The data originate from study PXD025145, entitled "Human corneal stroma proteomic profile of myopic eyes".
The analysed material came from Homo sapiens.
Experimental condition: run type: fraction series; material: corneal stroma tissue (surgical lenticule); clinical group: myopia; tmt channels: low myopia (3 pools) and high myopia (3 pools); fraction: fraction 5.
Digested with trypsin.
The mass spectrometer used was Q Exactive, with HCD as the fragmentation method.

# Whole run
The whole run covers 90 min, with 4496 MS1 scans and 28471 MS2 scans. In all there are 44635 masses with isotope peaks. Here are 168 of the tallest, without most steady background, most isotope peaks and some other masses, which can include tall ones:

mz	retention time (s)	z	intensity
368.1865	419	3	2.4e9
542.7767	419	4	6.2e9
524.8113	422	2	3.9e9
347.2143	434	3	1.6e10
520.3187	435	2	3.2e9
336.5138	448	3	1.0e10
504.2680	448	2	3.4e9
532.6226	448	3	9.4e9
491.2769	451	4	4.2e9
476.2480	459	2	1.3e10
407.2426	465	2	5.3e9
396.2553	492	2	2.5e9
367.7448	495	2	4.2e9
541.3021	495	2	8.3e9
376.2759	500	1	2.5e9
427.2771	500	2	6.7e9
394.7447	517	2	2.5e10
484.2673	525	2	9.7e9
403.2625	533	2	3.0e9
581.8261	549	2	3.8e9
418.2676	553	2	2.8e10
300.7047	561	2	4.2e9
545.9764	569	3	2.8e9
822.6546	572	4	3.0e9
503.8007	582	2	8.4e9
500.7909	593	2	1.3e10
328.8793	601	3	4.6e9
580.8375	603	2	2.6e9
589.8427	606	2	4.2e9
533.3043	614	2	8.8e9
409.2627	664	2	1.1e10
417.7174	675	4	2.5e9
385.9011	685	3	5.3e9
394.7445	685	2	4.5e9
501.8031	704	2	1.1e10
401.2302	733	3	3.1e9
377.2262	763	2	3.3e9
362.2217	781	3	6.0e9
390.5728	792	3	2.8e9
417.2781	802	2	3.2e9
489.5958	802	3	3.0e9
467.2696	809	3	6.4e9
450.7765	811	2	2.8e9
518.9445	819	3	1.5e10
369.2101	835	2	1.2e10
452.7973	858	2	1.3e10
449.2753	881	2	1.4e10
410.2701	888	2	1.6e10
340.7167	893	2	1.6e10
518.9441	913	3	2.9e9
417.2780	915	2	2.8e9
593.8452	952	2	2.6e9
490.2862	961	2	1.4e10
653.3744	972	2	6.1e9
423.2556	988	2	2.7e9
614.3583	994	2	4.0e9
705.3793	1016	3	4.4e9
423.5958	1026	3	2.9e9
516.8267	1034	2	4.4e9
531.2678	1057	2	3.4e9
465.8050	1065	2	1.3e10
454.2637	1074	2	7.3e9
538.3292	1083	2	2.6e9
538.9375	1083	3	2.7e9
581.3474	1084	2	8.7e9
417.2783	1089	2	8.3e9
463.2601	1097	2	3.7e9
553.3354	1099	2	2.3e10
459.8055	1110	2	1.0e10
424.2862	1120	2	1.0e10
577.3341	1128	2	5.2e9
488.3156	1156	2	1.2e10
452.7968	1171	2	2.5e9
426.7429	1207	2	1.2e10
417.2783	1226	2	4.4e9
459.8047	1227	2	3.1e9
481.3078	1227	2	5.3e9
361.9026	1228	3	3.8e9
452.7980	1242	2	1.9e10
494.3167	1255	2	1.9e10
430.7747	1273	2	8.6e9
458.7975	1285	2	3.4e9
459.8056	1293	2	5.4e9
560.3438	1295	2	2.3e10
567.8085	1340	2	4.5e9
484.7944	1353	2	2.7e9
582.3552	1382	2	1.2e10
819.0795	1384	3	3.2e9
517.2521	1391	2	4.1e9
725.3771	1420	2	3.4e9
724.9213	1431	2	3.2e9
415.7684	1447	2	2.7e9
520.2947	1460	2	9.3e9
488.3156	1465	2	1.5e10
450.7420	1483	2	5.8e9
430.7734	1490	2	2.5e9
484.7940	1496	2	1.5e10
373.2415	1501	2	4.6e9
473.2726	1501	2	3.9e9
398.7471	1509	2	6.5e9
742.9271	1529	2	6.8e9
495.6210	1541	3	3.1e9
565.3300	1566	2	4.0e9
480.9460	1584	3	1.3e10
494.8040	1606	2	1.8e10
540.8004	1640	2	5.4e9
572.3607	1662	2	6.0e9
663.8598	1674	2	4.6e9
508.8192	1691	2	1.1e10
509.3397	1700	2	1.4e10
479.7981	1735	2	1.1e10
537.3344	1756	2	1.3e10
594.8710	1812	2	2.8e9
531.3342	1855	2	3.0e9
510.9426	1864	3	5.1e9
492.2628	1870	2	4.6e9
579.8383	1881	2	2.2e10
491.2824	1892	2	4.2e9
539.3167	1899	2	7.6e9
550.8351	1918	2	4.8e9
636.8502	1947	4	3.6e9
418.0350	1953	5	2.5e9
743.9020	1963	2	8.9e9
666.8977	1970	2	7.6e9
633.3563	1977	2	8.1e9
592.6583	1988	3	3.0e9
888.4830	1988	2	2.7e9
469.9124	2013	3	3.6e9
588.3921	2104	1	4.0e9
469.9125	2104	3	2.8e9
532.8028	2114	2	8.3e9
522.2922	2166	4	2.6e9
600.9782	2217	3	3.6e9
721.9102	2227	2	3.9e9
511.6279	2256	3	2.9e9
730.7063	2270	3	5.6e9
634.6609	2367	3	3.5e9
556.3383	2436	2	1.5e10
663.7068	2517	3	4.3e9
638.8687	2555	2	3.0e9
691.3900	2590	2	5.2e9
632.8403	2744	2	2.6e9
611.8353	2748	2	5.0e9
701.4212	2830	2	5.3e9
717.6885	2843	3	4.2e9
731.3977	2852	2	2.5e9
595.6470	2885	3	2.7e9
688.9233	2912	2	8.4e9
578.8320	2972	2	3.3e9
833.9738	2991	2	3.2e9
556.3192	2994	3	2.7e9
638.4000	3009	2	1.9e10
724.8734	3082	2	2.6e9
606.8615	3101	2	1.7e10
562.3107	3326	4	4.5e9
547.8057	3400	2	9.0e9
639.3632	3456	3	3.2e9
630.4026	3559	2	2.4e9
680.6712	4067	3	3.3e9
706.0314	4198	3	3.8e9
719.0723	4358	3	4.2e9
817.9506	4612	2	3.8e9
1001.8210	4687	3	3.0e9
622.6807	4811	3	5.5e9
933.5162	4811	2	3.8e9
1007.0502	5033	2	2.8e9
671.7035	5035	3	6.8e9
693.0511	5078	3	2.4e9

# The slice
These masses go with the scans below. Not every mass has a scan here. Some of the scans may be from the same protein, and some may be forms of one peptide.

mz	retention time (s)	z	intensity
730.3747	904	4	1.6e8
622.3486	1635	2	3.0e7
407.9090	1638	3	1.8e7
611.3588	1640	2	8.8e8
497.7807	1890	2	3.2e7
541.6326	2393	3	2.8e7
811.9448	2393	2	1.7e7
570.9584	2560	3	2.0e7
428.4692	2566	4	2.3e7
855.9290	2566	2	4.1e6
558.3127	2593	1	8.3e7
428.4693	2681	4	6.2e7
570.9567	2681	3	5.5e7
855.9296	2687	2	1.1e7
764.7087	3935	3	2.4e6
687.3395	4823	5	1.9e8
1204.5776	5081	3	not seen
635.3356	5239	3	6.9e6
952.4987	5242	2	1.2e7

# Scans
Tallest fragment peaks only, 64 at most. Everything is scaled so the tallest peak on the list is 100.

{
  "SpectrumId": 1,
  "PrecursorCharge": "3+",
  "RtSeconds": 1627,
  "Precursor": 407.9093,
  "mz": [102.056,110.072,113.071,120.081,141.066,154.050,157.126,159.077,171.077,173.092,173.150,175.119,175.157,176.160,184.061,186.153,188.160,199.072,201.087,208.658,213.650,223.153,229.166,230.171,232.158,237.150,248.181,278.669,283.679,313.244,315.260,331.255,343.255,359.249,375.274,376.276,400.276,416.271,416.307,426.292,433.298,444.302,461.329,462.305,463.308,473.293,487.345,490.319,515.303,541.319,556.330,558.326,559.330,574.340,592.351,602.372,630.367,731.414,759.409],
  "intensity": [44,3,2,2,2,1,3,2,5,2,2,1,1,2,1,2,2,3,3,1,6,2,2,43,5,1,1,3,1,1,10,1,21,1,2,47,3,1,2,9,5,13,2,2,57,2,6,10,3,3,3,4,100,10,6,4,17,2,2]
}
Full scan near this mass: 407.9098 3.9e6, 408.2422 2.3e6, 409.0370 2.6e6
Sequence: [TMT6plex]-LTDAESK[TMT6plex]
Assignment confidence: 0.98
Peak annotations: 559.330 -> b3, 463.308 -> y2, 376.276 -> y1, 102.056 -> imm. E, 230.171 -> tag ion, 343.255 -> b1, 630.367 -> b4, 444.302 -> b2, 574.340 -> y3-H2O, 315.260 -> a1, 426.292 -> b2-H2O, 592.351 -> y3, 232.158 -> y2^2+, 602.372 -> a4, 541.319 -> b3-H2O, 201.087 -> internal AE, 223.153 -> y2-H2O^2+, 173.092 -> internal AE-CO, 416.307 -> a2, 759.409 -> b5, 731.414 -> a5, 359.249 -> y1-NH3

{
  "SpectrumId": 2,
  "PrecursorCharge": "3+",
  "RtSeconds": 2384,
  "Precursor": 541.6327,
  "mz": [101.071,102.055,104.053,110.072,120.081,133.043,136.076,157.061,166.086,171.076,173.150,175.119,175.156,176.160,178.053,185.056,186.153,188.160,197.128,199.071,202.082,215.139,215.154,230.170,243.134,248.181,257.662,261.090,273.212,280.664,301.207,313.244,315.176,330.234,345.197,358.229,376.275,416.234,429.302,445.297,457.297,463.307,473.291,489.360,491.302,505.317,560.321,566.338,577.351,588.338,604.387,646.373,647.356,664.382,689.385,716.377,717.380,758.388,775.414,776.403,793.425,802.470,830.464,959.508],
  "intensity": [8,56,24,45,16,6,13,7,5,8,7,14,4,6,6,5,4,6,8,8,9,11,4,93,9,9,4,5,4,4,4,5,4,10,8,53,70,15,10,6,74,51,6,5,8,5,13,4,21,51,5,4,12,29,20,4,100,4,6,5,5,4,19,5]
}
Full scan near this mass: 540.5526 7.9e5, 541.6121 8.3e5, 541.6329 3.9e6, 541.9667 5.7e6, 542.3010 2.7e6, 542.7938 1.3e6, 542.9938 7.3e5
Sequence: [TMT6plex]-QVMELESNSK[TMT6plex]
Assignment confidence: 0.99
Peak annotations: 717.380 -> b4, 230.170 -> tag ion, 457.297 -> b2, 376.275 -> y1, 102.055 -> imm. E, 358.229 -> b1, 463.307 -> y2, 588.338 -> b3, 664.382 -> y4, 104.053 -> imm. M, 577.351 -> y3, 689.385 -> a4, 830.464 -> b5, 560.321 -> y3-NH3, 647.356 -> y4-NH3, 215.139 -> internal EL-CO, 330.234 -> a1, 429.302 -> a2, 202.082 -> internal SN, 243.134 -> internal EL, 101.071 -> imm. Q, 775.414 -> y5-H2O, 445.297 -> y2-H2O, 793.425 -> y5, 261.090 -> internal ME, 776.403 -> y5-NH3, 959.508 -> b6, 802.470 -> a5, 646.373 -> y4-H2O, 280.664 -> y3-NH3^2+

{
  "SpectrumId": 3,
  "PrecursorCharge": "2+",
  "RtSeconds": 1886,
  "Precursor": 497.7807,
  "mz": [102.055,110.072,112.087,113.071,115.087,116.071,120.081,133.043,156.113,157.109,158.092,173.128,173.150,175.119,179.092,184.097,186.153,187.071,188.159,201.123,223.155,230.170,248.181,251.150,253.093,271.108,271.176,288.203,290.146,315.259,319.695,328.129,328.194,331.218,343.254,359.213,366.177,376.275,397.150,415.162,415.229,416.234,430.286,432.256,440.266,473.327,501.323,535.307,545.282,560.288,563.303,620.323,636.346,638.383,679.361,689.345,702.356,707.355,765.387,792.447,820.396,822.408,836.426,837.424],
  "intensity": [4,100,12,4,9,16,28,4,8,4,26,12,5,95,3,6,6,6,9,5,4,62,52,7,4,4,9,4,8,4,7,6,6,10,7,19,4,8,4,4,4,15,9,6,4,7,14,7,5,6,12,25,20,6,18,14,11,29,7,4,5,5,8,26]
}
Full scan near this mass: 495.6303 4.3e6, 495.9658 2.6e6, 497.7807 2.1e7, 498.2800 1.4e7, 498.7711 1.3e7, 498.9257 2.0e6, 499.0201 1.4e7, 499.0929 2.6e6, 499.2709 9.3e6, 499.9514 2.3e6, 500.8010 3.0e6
Sequence: [TMT6plex]-Q[Deamidated]GFGSIR
Assignment confidence: 0.99
Peak annotations: 175.119 -> y1, 230.170 -> tag ion, 707.355 -> b5, 120.081 -> imm. F, 158.092 -> y1-NH3, 620.323 -> b4, 636.346 -> y6, 359.213 -> b1, 679.361 -> a5, 416.234 -> b2, 689.345 -> b5-H2O, 112.087 -> imm. R-NH3, 563.303 -> b3, 331.218 -> a1, 271.176 -> y2-NH3, 535.307 -> a3, 432.256 -> y4, 288.203 -> y2, 157.109 -> y1-H2O, 415.229 -> y4-NH3

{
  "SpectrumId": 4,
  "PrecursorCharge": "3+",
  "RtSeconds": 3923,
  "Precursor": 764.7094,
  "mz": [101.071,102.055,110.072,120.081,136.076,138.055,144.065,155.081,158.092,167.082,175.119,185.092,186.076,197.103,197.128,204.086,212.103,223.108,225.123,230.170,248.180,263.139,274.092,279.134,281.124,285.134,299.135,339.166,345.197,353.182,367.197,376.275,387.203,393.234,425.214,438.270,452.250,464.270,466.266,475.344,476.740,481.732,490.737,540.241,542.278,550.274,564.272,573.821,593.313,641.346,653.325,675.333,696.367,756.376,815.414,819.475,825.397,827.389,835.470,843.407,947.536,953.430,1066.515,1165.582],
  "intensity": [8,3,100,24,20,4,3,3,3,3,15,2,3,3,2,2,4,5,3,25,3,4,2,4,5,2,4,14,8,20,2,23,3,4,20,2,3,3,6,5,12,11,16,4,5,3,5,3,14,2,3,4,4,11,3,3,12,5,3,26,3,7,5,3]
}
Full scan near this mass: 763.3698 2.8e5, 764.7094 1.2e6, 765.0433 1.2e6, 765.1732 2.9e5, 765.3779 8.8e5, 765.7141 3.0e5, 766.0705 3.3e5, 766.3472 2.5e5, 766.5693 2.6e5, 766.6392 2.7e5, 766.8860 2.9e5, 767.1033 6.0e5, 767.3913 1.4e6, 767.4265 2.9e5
Sequence: [TMT6plex]-YAEYSHFVLGNELN[Deamidated]SYR
Assignment confidence: 0.99
Peak annotations: 110.072 -> imm. H, 843.407 -> b5, 230.170 -> tag ion, 120.081 -> imm. F, 425.214 -> y3, 136.076 -> imm. Y, 490.737 -> b6^2+, 175.119 -> y1, 593.313 -> b3, 825.397 -> b5-H2O, 756.376 -> b4, 481.732 -> b6-H2O^2+, 953.430 -> y8, 1066.515 -> y9, 564.272 -> b7^2+, 540.241 -> y4, 393.234 -> b1, 158.092 -> y1-NH3, 102.055 -> imm. E, 653.325 -> y5, 464.270 -> b2, 815.414 -> a5, 1165.582 -> y10, 285.134 -> internal HF

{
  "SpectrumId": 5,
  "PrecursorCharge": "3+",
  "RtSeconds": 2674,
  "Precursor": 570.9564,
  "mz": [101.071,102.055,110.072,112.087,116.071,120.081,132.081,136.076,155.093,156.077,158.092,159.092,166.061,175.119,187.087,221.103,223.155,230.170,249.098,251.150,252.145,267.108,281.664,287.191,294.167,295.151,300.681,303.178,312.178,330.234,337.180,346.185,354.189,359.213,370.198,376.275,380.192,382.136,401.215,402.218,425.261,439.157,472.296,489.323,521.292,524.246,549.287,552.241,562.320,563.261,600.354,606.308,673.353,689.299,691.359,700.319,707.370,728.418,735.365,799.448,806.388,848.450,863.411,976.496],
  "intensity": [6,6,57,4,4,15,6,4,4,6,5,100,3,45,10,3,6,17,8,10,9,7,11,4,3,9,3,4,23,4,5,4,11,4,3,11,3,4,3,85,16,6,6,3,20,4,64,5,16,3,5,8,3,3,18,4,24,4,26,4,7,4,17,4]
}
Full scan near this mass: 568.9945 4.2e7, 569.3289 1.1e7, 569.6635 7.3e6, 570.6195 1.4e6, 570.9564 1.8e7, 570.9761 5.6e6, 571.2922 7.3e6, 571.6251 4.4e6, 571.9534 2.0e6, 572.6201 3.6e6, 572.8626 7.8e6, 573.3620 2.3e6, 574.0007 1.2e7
Sequence: [TMT6plex]-GDFWLGN[Deamidated]EHIHR
Assignment confidence: 0.99
Peak annotations: 159.092 -> imm. W, 402.218 -> b2, 549.287 -> b3, 110.072 -> imm. H, 175.119 -> y1, 735.365 -> b4, 707.370 -> a4, 312.178 -> y2, 521.292 -> a3, 691.359 -> y5, 230.170 -> tag ion, 863.411 -> y7, 425.261 -> y3, 562.320 -> y4, 120.081 -> imm. F, 281.664 -> y4^2+, 251.150 -> internal HI, 295.151 -> y2-NH3, 249.098 -> internal EH-H2O, 806.388 -> y6, 267.108 -> internal EH, 223.155 -> internal HI-CO, 439.157 -> internal GN[Deamidated]EH, 102.055 -> imm. E, 158.092 -> y1-NH3, 337.180 -> y5-H2O^2+, 287.191 -> b1, 112.087 -> imm. R-NH3, 346.185 -> y5^2+, 382.136 -> internal N[Deamidated]EH, 976.496 -> y8, 848.450 -> b5, 294.167 -> y2-H2O, 380.192 -> internal EHI, 673.353 -> y5-H2O

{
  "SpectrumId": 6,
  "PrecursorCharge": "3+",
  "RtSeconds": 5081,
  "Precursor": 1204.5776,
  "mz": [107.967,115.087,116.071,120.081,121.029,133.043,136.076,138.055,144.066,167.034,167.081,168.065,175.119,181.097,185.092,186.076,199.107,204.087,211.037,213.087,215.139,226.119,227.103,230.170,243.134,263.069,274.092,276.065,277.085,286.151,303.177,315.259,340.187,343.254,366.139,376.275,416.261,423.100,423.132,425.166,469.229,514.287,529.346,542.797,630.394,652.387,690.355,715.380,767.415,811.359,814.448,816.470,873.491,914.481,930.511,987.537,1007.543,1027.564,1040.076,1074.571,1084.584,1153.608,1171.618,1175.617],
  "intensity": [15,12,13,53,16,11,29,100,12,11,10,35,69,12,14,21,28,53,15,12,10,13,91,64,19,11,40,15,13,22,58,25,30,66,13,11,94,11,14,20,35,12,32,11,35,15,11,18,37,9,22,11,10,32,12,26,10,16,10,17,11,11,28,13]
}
Sequence: [TMT6plex]-LPPDDFLGSPELEVFC[Carbamidomethyl]DM[Oxidation]ETSGGGWTIIQR
Assignment confidence: 0.99
Peak annotations: 416.261 -> y3, 227.103 -> internal PE, 175.119 -> y1, 343.254 -> b1, 230.170 -> tag ion, 303.177 -> y2, 120.081 -> imm. F, 767.415 -> b5, 630.394 -> y5, 469.229 -> internal PELE, 529.346 -> y4, 914.481 -> b6, 340.187 -> internal PEL, 199.107 -> internal PE-CO, 1171.618 -> b9, 987.537 -> y9, 315.259 -> a1, 286.151 -> y2-NH3, 425.166 -> internal PPDD, 243.134 -> internal EL, 1074.571 -> y10, 1027.564 -> b7, 652.387 -> b4, 276.065 -> internal C[Carbamidomethyl]D, 423.132 -> internal FC[Carbamidomethyl]D, 185.092 -> internal SP, 1175.617 -> y11, 277.085 -> internal M[Oxidation]E, 213.087 -> internal PD, 930.511 -> y8, 263.069 -> internal DM[Oxidation], 1153.608 -> b9-H2O, 816.470 -> y6, 1084.584 -> b8, 133.043 -> imm. C(cam), 423.100 -> internal C[Carbamidomethyl]DM[Oxidation], 873.491 -> y7, 167.081 -> internal SP-H2O, 215.139 -> internal TI

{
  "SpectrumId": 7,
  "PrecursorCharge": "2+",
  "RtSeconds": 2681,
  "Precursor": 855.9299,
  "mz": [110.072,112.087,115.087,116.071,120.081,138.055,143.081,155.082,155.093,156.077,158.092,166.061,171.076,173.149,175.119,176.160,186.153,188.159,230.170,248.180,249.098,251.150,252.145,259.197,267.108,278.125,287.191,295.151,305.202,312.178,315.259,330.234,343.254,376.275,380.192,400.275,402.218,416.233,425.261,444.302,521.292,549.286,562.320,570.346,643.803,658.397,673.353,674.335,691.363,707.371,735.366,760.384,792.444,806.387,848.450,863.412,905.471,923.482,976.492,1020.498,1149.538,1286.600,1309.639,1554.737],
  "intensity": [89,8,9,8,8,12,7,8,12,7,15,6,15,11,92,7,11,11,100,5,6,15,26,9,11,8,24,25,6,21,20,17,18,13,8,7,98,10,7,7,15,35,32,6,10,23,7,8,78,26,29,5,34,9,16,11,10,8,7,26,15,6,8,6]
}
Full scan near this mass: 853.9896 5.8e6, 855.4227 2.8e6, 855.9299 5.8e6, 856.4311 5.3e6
Same neutral mass as scan 5, in a different charge state and at about the same time. Shared peaks include that scan's y1, y2, y3, y4, y5, y6, y7 and y8.
Sequence: [TMT6plex]-GDFWLGN[Deamidated]EHIHR
Assignment confidence: 0.99
Peak annotations: 230.170 -> tag ion, 402.218 -> b2, 175.119 -> y1, 110.072 -> imm. H, 691.363 -> y5, 549.286 -> b3, 562.320 -> y4, 735.366 -> b4, 1020.498 -> b7, 707.371 -> a4, 295.151 -> y2-NH3, 287.191 -> b1, 312.178 -> y2, 848.450 -> b5, 521.292 -> a3, 1149.538 -> b8, 251.150 -> internal HI, 158.092 -> y1-NH3, 267.108 -> internal EH, 863.412 -> y7, 905.471 -> b6, 643.803 -> b9^2+, 806.387 -> y6, 259.197 -> a1, 112.087 -> imm. R-NH3, 120.081 -> imm. F, 1309.639 -> y10, 380.192 -> internal EHI, 674.335 -> y5-NH3, 673.353 -> y5-H2O, 976.492 -> y8, 425.261 -> y3, 1286.600 -> b9, 249.098 -> internal EH-H2O

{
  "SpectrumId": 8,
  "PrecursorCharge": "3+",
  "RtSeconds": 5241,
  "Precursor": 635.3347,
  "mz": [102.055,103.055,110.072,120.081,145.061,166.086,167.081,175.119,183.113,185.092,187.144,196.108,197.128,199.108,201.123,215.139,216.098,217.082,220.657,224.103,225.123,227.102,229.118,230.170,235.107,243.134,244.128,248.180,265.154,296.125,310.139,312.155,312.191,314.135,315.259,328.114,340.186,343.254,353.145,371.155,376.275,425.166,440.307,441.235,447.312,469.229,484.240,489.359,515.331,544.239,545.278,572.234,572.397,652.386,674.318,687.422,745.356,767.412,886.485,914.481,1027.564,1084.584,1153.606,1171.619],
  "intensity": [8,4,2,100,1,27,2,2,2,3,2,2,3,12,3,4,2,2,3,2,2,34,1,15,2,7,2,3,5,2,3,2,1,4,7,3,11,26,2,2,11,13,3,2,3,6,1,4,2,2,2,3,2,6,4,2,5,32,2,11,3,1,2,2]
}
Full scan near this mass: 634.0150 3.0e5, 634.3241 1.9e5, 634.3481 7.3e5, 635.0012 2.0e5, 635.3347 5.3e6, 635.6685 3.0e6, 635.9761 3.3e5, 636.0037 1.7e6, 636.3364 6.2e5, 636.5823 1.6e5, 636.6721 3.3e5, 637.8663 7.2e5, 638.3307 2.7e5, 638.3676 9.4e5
Compared with scan 6, this peptide measures about 1707.73 Da lighter. Shared peaks include scan 6's b1, b4, b5, b6, b7, b8 and b9.
Sequence: [TMT6plex]-LPPDDFLGSPELEVF
Assignment confidence: 0.99
Peak annotations: 120.081 -> imm. F, 227.102 -> internal PE, 767.412 -> b5, 166.086 -> y1, 343.254 -> b1, 230.170 -> tag ion, 425.166 -> internal PPDD, 199.108 -> internal PE-CO, 340.186 -> internal PEL, 914.481 -> b6, 102.055 -> imm. E, 315.259 -> a1, 243.134 -> internal EL, 469.229 -> internal PELE, 652.386 -> b4, 265.154 -> y2, 215.139 -> internal EL-CO, 314.135 -> internal SPE, 310.139 -> internal PPD, 572.234 -> internal PPDDF, 440.307 -> b2, 328.114 -> internal PDD, 201.123 -> internal EV-CO, 1027.564 -> b7, 185.092 -> internal SP, 167.081 -> internal SP-H2O, 1171.619 -> b9, 296.125 -> internal SPE-H2O, 225.123 -> internal EL-H2O, 371.155 -> internal GSPE, 886.485 -> a6, 1153.606 -> b9-H2O, 145.061 -> internal GS, 229.118 -> internal EV, 1084.584 -> b8

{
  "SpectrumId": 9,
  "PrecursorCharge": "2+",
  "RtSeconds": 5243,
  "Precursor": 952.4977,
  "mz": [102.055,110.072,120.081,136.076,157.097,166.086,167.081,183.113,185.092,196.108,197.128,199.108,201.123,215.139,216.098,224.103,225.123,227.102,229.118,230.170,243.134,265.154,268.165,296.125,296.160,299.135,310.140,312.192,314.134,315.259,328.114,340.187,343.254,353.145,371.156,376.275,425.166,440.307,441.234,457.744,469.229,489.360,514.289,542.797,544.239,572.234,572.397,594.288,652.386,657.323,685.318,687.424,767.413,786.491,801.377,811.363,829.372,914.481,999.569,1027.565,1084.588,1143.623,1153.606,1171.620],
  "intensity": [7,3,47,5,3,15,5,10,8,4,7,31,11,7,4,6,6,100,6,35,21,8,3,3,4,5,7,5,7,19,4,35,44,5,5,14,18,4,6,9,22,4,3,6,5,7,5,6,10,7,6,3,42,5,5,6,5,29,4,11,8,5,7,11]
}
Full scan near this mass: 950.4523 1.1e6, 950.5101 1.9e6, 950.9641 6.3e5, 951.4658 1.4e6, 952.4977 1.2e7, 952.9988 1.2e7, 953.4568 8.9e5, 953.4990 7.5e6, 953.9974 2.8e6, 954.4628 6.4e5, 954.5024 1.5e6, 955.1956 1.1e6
The same neutral mass as scan 8, in a different charge state and at about the same time. The peaks in common include that scan's b4, b5, b6, b7, b8, b9, y1 and y2.
Sequence: [TMT6plex]-LPPDDFLGSPELEVF
Assignment confidence: 0.99
Peak annotations: 120.081 -> imm. F, 343.254 -> b1, 767.413 -> b5, 340.187 -> internal PEL, 230.170 -> tag ion, 914.481 -> b6, 469.229 -> internal PELE, 315.259 -> a1, 425.166 -> internal PPDD, 166.086 -> y1, 1171.620 -> b9, 1027.565 -> b7, 652.386 -> b4, 1084.588 -> b8, 265.154 -> y2, 1153.606 -> b9-H2O, 314.134 -> internal SPE, 310.140 -> internal PPD, 102.055 -> imm. E, 572.234 -> internal PPDDF, 685.318 -> internal PPDDFL, 371.156 -> internal GSPE, 1143.623 -> a9, 328.114 -> internal PDD, 999.569 -> a7, 440.307 -> b2, 296.125 -> internal SPE-H2O

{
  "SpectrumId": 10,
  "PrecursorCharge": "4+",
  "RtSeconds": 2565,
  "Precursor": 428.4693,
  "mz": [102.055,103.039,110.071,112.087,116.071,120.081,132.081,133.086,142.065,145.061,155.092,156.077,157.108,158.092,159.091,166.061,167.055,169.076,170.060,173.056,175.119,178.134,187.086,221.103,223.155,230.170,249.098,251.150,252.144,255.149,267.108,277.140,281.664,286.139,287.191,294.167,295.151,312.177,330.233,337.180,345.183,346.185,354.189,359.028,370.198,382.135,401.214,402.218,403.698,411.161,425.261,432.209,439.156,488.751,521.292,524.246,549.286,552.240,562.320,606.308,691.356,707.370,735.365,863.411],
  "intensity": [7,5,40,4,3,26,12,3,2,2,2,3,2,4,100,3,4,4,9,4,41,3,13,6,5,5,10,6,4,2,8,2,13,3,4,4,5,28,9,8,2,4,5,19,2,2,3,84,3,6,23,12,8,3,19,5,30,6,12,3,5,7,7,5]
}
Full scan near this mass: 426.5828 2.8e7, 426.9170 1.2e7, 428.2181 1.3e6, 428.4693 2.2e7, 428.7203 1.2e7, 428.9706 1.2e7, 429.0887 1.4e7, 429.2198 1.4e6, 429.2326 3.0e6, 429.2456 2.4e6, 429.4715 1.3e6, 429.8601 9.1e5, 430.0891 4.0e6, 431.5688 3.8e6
The same neutral mass as scan 5, in a different charge state, but 2 min earlier. Shared peaks include scan 5's y1, y2, y3, y4, y4^2+, y5, y5^2+ and y7.
Sequence: [TMT6plex]-GDFWLGN[Deamidated]EHIHR
Assignment confidence: 0.99
Peak annotations: 159.091 -> imm. W, 402.218 -> b2, 175.119 -> y1, 110.071 -> imm. H, 549.286 -> b3, 312.177 -> y2, 120.081 -> imm. F, 425.261 -> y3, 521.292 -> a3, 281.664 -> y4^2+, 432.209 -> y7^2+, 562.320 -> y4, 249.098 -> internal EH-H2O, 267.108 -> internal EH, 439.156 -> internal GN[Deamidated]EH, 337.180 -> y5-H2O^2+, 102.055 -> imm. E, 707.370 -> a4, 735.365 -> b4, 251.150 -> internal HI, 230.170 -> tag ion, 295.151 -> y2-NH3, 223.155 -> internal HI-CO, 691.356 -> y5, 863.411 -> y7, 346.185 -> y5^2+, 158.092 -> y1-NH3, 287.191 -> b1, 173.056 -> internal GN[Deamidated], 294.167 -> y2-H2O, 112.087 -> imm. R-NH3, 488.751 -> y8^2+, 403.698 -> y6^2+, 286.139 -> internal LGN[Deamidated], 145.061 -> internal GN[Deamidated]-CO, 382.135 -> internal N[Deamidated]EH, 157.108 -> y1-H2O

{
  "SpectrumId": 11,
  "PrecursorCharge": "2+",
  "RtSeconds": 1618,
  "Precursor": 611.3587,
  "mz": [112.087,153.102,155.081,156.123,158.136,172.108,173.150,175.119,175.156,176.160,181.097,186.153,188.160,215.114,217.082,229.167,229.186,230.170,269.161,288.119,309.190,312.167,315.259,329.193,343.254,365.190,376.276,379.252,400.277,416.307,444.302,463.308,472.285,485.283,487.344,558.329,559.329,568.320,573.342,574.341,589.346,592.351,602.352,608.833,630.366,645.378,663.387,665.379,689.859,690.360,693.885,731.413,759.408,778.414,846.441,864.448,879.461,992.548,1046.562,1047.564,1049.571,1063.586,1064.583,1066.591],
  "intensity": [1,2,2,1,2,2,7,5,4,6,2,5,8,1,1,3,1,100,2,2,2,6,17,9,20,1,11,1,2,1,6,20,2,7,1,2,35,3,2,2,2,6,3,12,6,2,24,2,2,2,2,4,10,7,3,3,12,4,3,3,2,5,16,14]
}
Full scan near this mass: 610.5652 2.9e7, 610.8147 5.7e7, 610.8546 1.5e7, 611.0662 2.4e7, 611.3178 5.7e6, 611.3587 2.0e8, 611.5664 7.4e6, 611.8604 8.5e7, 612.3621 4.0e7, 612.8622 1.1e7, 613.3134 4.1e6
The same neutral mass as scan 1, at another charge and at about the same time. Shared peaks include that scan's b1, b2, b3, b4, b5, y1, y2 and y3.
Sequence: [TMT6plex]-LTDAESK[TMT6plex]
Assignment confidence: 0.99
Peak annotations: 230.170 -> tag ion, 559.329 -> b3, 663.387 -> y4, 343.254 -> b1, 463.308 -> y2, 315.259 -> a1, 879.461 -> y6, 376.276 -> y1, 759.408 -> b5, 778.414 -> y5, 592.351 -> y3, 630.366 -> b4, 444.302 -> b2, 731.413 -> a5, 602.352 -> parent-H2O^2+, 846.441 -> b6, 574.341 -> y3-H2O, 288.119 -> internal TDA, 645.378 -> y4-H2O, 416.307 -> a2, 217.082 -> internal TD

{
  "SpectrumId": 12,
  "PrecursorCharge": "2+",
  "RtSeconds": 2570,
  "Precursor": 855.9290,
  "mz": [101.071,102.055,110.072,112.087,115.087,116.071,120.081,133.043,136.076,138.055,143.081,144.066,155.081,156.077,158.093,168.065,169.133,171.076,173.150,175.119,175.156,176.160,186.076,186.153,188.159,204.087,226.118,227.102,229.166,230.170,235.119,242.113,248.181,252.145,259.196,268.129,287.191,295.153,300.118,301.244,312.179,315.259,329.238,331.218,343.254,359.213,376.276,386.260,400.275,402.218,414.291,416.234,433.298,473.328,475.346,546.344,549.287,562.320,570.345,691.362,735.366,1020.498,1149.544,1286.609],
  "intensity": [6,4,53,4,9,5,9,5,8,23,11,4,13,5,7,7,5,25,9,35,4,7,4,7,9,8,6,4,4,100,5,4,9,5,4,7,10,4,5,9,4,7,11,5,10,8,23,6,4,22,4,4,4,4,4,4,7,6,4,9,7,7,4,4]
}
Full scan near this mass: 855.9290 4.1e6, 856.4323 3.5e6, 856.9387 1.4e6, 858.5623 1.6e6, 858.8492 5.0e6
Same precursor as scan 7, but 2 min earlier. The peaks in common include scan 7's b4, b7, b8, b9, y1, y2, y4 and y5.
Sequence: [TMT6plex]-GDFWLGN[Deamidated]EHIHR
Assignment confidence: 0.98
Peak annotations: 230.170 -> tag ion, 110.072 -> imm. H, 175.119 -> y1, 402.218 -> b2, 287.191 -> b1, 691.362 -> y5, 120.081 -> imm. F, 158.093 -> y1-NH3, 1020.498 -> b7, 549.287 -> b3, 735.366 -> b4, 562.320 -> y4, 312.179 -> y2, 295.153 -> y2-NH3, 112.087 -> imm. R-NH3, 259.196 -> a1, 1149.544 -> b8, 102.055 -> imm. E, 1286.609 -> b9

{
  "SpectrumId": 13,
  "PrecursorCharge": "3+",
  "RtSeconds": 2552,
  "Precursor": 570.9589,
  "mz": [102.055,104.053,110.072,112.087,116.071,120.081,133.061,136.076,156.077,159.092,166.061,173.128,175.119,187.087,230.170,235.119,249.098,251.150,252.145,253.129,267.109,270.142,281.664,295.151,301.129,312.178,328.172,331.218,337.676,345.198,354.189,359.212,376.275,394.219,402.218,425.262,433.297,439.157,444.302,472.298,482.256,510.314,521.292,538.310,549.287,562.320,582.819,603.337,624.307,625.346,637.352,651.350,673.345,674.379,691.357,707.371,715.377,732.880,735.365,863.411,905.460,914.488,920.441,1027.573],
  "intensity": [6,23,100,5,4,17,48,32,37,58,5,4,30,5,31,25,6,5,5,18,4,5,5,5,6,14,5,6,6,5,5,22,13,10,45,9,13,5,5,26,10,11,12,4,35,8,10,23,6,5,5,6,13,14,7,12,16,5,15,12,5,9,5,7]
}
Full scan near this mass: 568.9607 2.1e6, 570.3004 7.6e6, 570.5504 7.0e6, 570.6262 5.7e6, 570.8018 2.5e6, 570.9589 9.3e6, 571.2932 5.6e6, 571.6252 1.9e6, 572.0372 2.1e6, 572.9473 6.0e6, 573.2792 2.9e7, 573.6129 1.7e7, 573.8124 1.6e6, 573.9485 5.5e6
Same neutral mass as scan 10, in a different charge state and at about the same time. The peaks in common include that scan's b4, y1, y2, y3, y4, y4^2+, y5 and y7.
Sequence: [TMT6plex]-GDFWLGN[Deamidated]EHIHR
Assignment confidence: 0.98
Peak annotations: 110.072 -> imm. H, 159.092 -> imm. W, 402.218 -> b2, 549.287 -> b3, 230.170 -> tag ion, 175.119 -> y1, 120.081 -> imm. F, 735.365 -> b4, 312.178 -> y2, 863.411 -> y7, 521.292 -> a3, 707.371 -> a4, 425.262 -> y3, 562.320 -> y4, 691.357 -> y5, 102.055 -> imm. E, 249.098 -> internal EH-H2O, 251.150 -> internal HI, 112.087 -> imm. R-NH3, 295.151 -> y2-NH3, 281.664 -> y4^2+, 439.157 -> internal GN[Deamidated]EH, 267.109 -> internal EH

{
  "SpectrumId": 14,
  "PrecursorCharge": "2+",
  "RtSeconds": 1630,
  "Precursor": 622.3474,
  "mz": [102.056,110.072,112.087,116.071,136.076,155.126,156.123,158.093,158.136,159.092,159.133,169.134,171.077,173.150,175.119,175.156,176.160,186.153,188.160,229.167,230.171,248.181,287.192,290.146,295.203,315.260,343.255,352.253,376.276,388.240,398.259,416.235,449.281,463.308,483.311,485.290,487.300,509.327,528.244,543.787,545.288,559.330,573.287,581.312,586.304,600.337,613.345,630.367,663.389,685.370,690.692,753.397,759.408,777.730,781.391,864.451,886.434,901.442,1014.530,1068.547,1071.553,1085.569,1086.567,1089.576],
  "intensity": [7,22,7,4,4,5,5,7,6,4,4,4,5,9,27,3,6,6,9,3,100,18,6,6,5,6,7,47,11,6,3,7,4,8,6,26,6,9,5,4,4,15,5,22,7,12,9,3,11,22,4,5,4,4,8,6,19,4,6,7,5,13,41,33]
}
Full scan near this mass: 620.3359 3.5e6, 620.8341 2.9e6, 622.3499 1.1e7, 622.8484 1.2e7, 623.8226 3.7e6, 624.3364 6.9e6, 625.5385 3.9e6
Sequence: [TMT6plex]-LTDAESK[TMT6plex] with a sodium ion in place of a proton (+21.982 Da); the site is not settled
Assignment confidence: 0.40
Peak annotations: 230.171 -> tag ion, 685.370 -> y4, 559.330 -> b3, 376.276 -> y1, 613.345 -> parent-H2O^2+, 463.308 -> y2, 781.391 -> b5, 343.255 -> b1, 315.260 -> a1, 753.397 -> a5, 901.442 -> y6, 630.367 -> b4

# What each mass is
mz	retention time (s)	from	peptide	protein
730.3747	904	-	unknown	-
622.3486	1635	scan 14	[TMT6plex]-LTDAESK[TMT6plex] with a sodium ion in place of a proton (+21.982 Da); the site is not settled (only a guess)	ANGPTL7, if the peptide is right
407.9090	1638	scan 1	[TMT6plex]-LTDAESK[TMT6plex]	ANGPTL7
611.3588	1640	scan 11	[TMT6plex]-LTDAESK[TMT6plex]	ANGPTL7
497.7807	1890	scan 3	[TMT6plex]-Q[Deamidated]GFGSIR	ANGPTL7
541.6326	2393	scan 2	[TMT6plex]-QVMELESNSK[TMT6plex]	ANGPTL7
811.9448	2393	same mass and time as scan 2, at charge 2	[TMT6plex]-QVMELESNSK[TMT6plex]	ANGPTL7
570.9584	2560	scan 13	[TMT6plex]-GDFWLGN[Deamidated]EHIHR	ANGPTL7
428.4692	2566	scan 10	[TMT6plex]-GDFWLGN[Deamidated]EHIHR	ANGPTL7
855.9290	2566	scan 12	[TMT6plex]-GDFWLGN[Deamidated]EHIHR	ANGPTL7
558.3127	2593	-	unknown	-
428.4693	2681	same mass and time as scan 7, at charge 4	[TMT6plex]-GDFWLGN[Deamidated]EHIHR	ANGPTL7
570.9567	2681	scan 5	[TMT6plex]-GDFWLGN[Deamidated]EHIHR	ANGPTL7
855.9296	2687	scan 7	[TMT6plex]-GDFWLGN[Deamidated]EHIHR	ANGPTL7
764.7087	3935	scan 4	[TMT6plex]-YAEYSHFVLGNELN[Deamidated]SYR	ANGPTL7
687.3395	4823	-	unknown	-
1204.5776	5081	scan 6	[TMT6plex]-LPPDDFLGSPELEVFC[Carbamidomethyl]DM[Oxidation]ETSGGGWTIIQR	ANGPTL7
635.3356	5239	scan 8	[TMT6plex]-LPPDDFLGSPELEVF	ANGPTL7
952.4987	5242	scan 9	[TMT6plex]-LPPDDFLGSPELEVF	ANGPTL7

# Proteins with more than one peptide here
- Scans 1, 2, 3, 4, 5, 6, 7, 8, 9, 10, 11, 12 and 13: 7 peptides of Angiopoietin-related protein 7 (ANGPTL7, O43827). These scans cover residues 80-89, 95-101, 147-176, 193-211 and 232-248 of its 346 residues. Scan 14 may belong here too.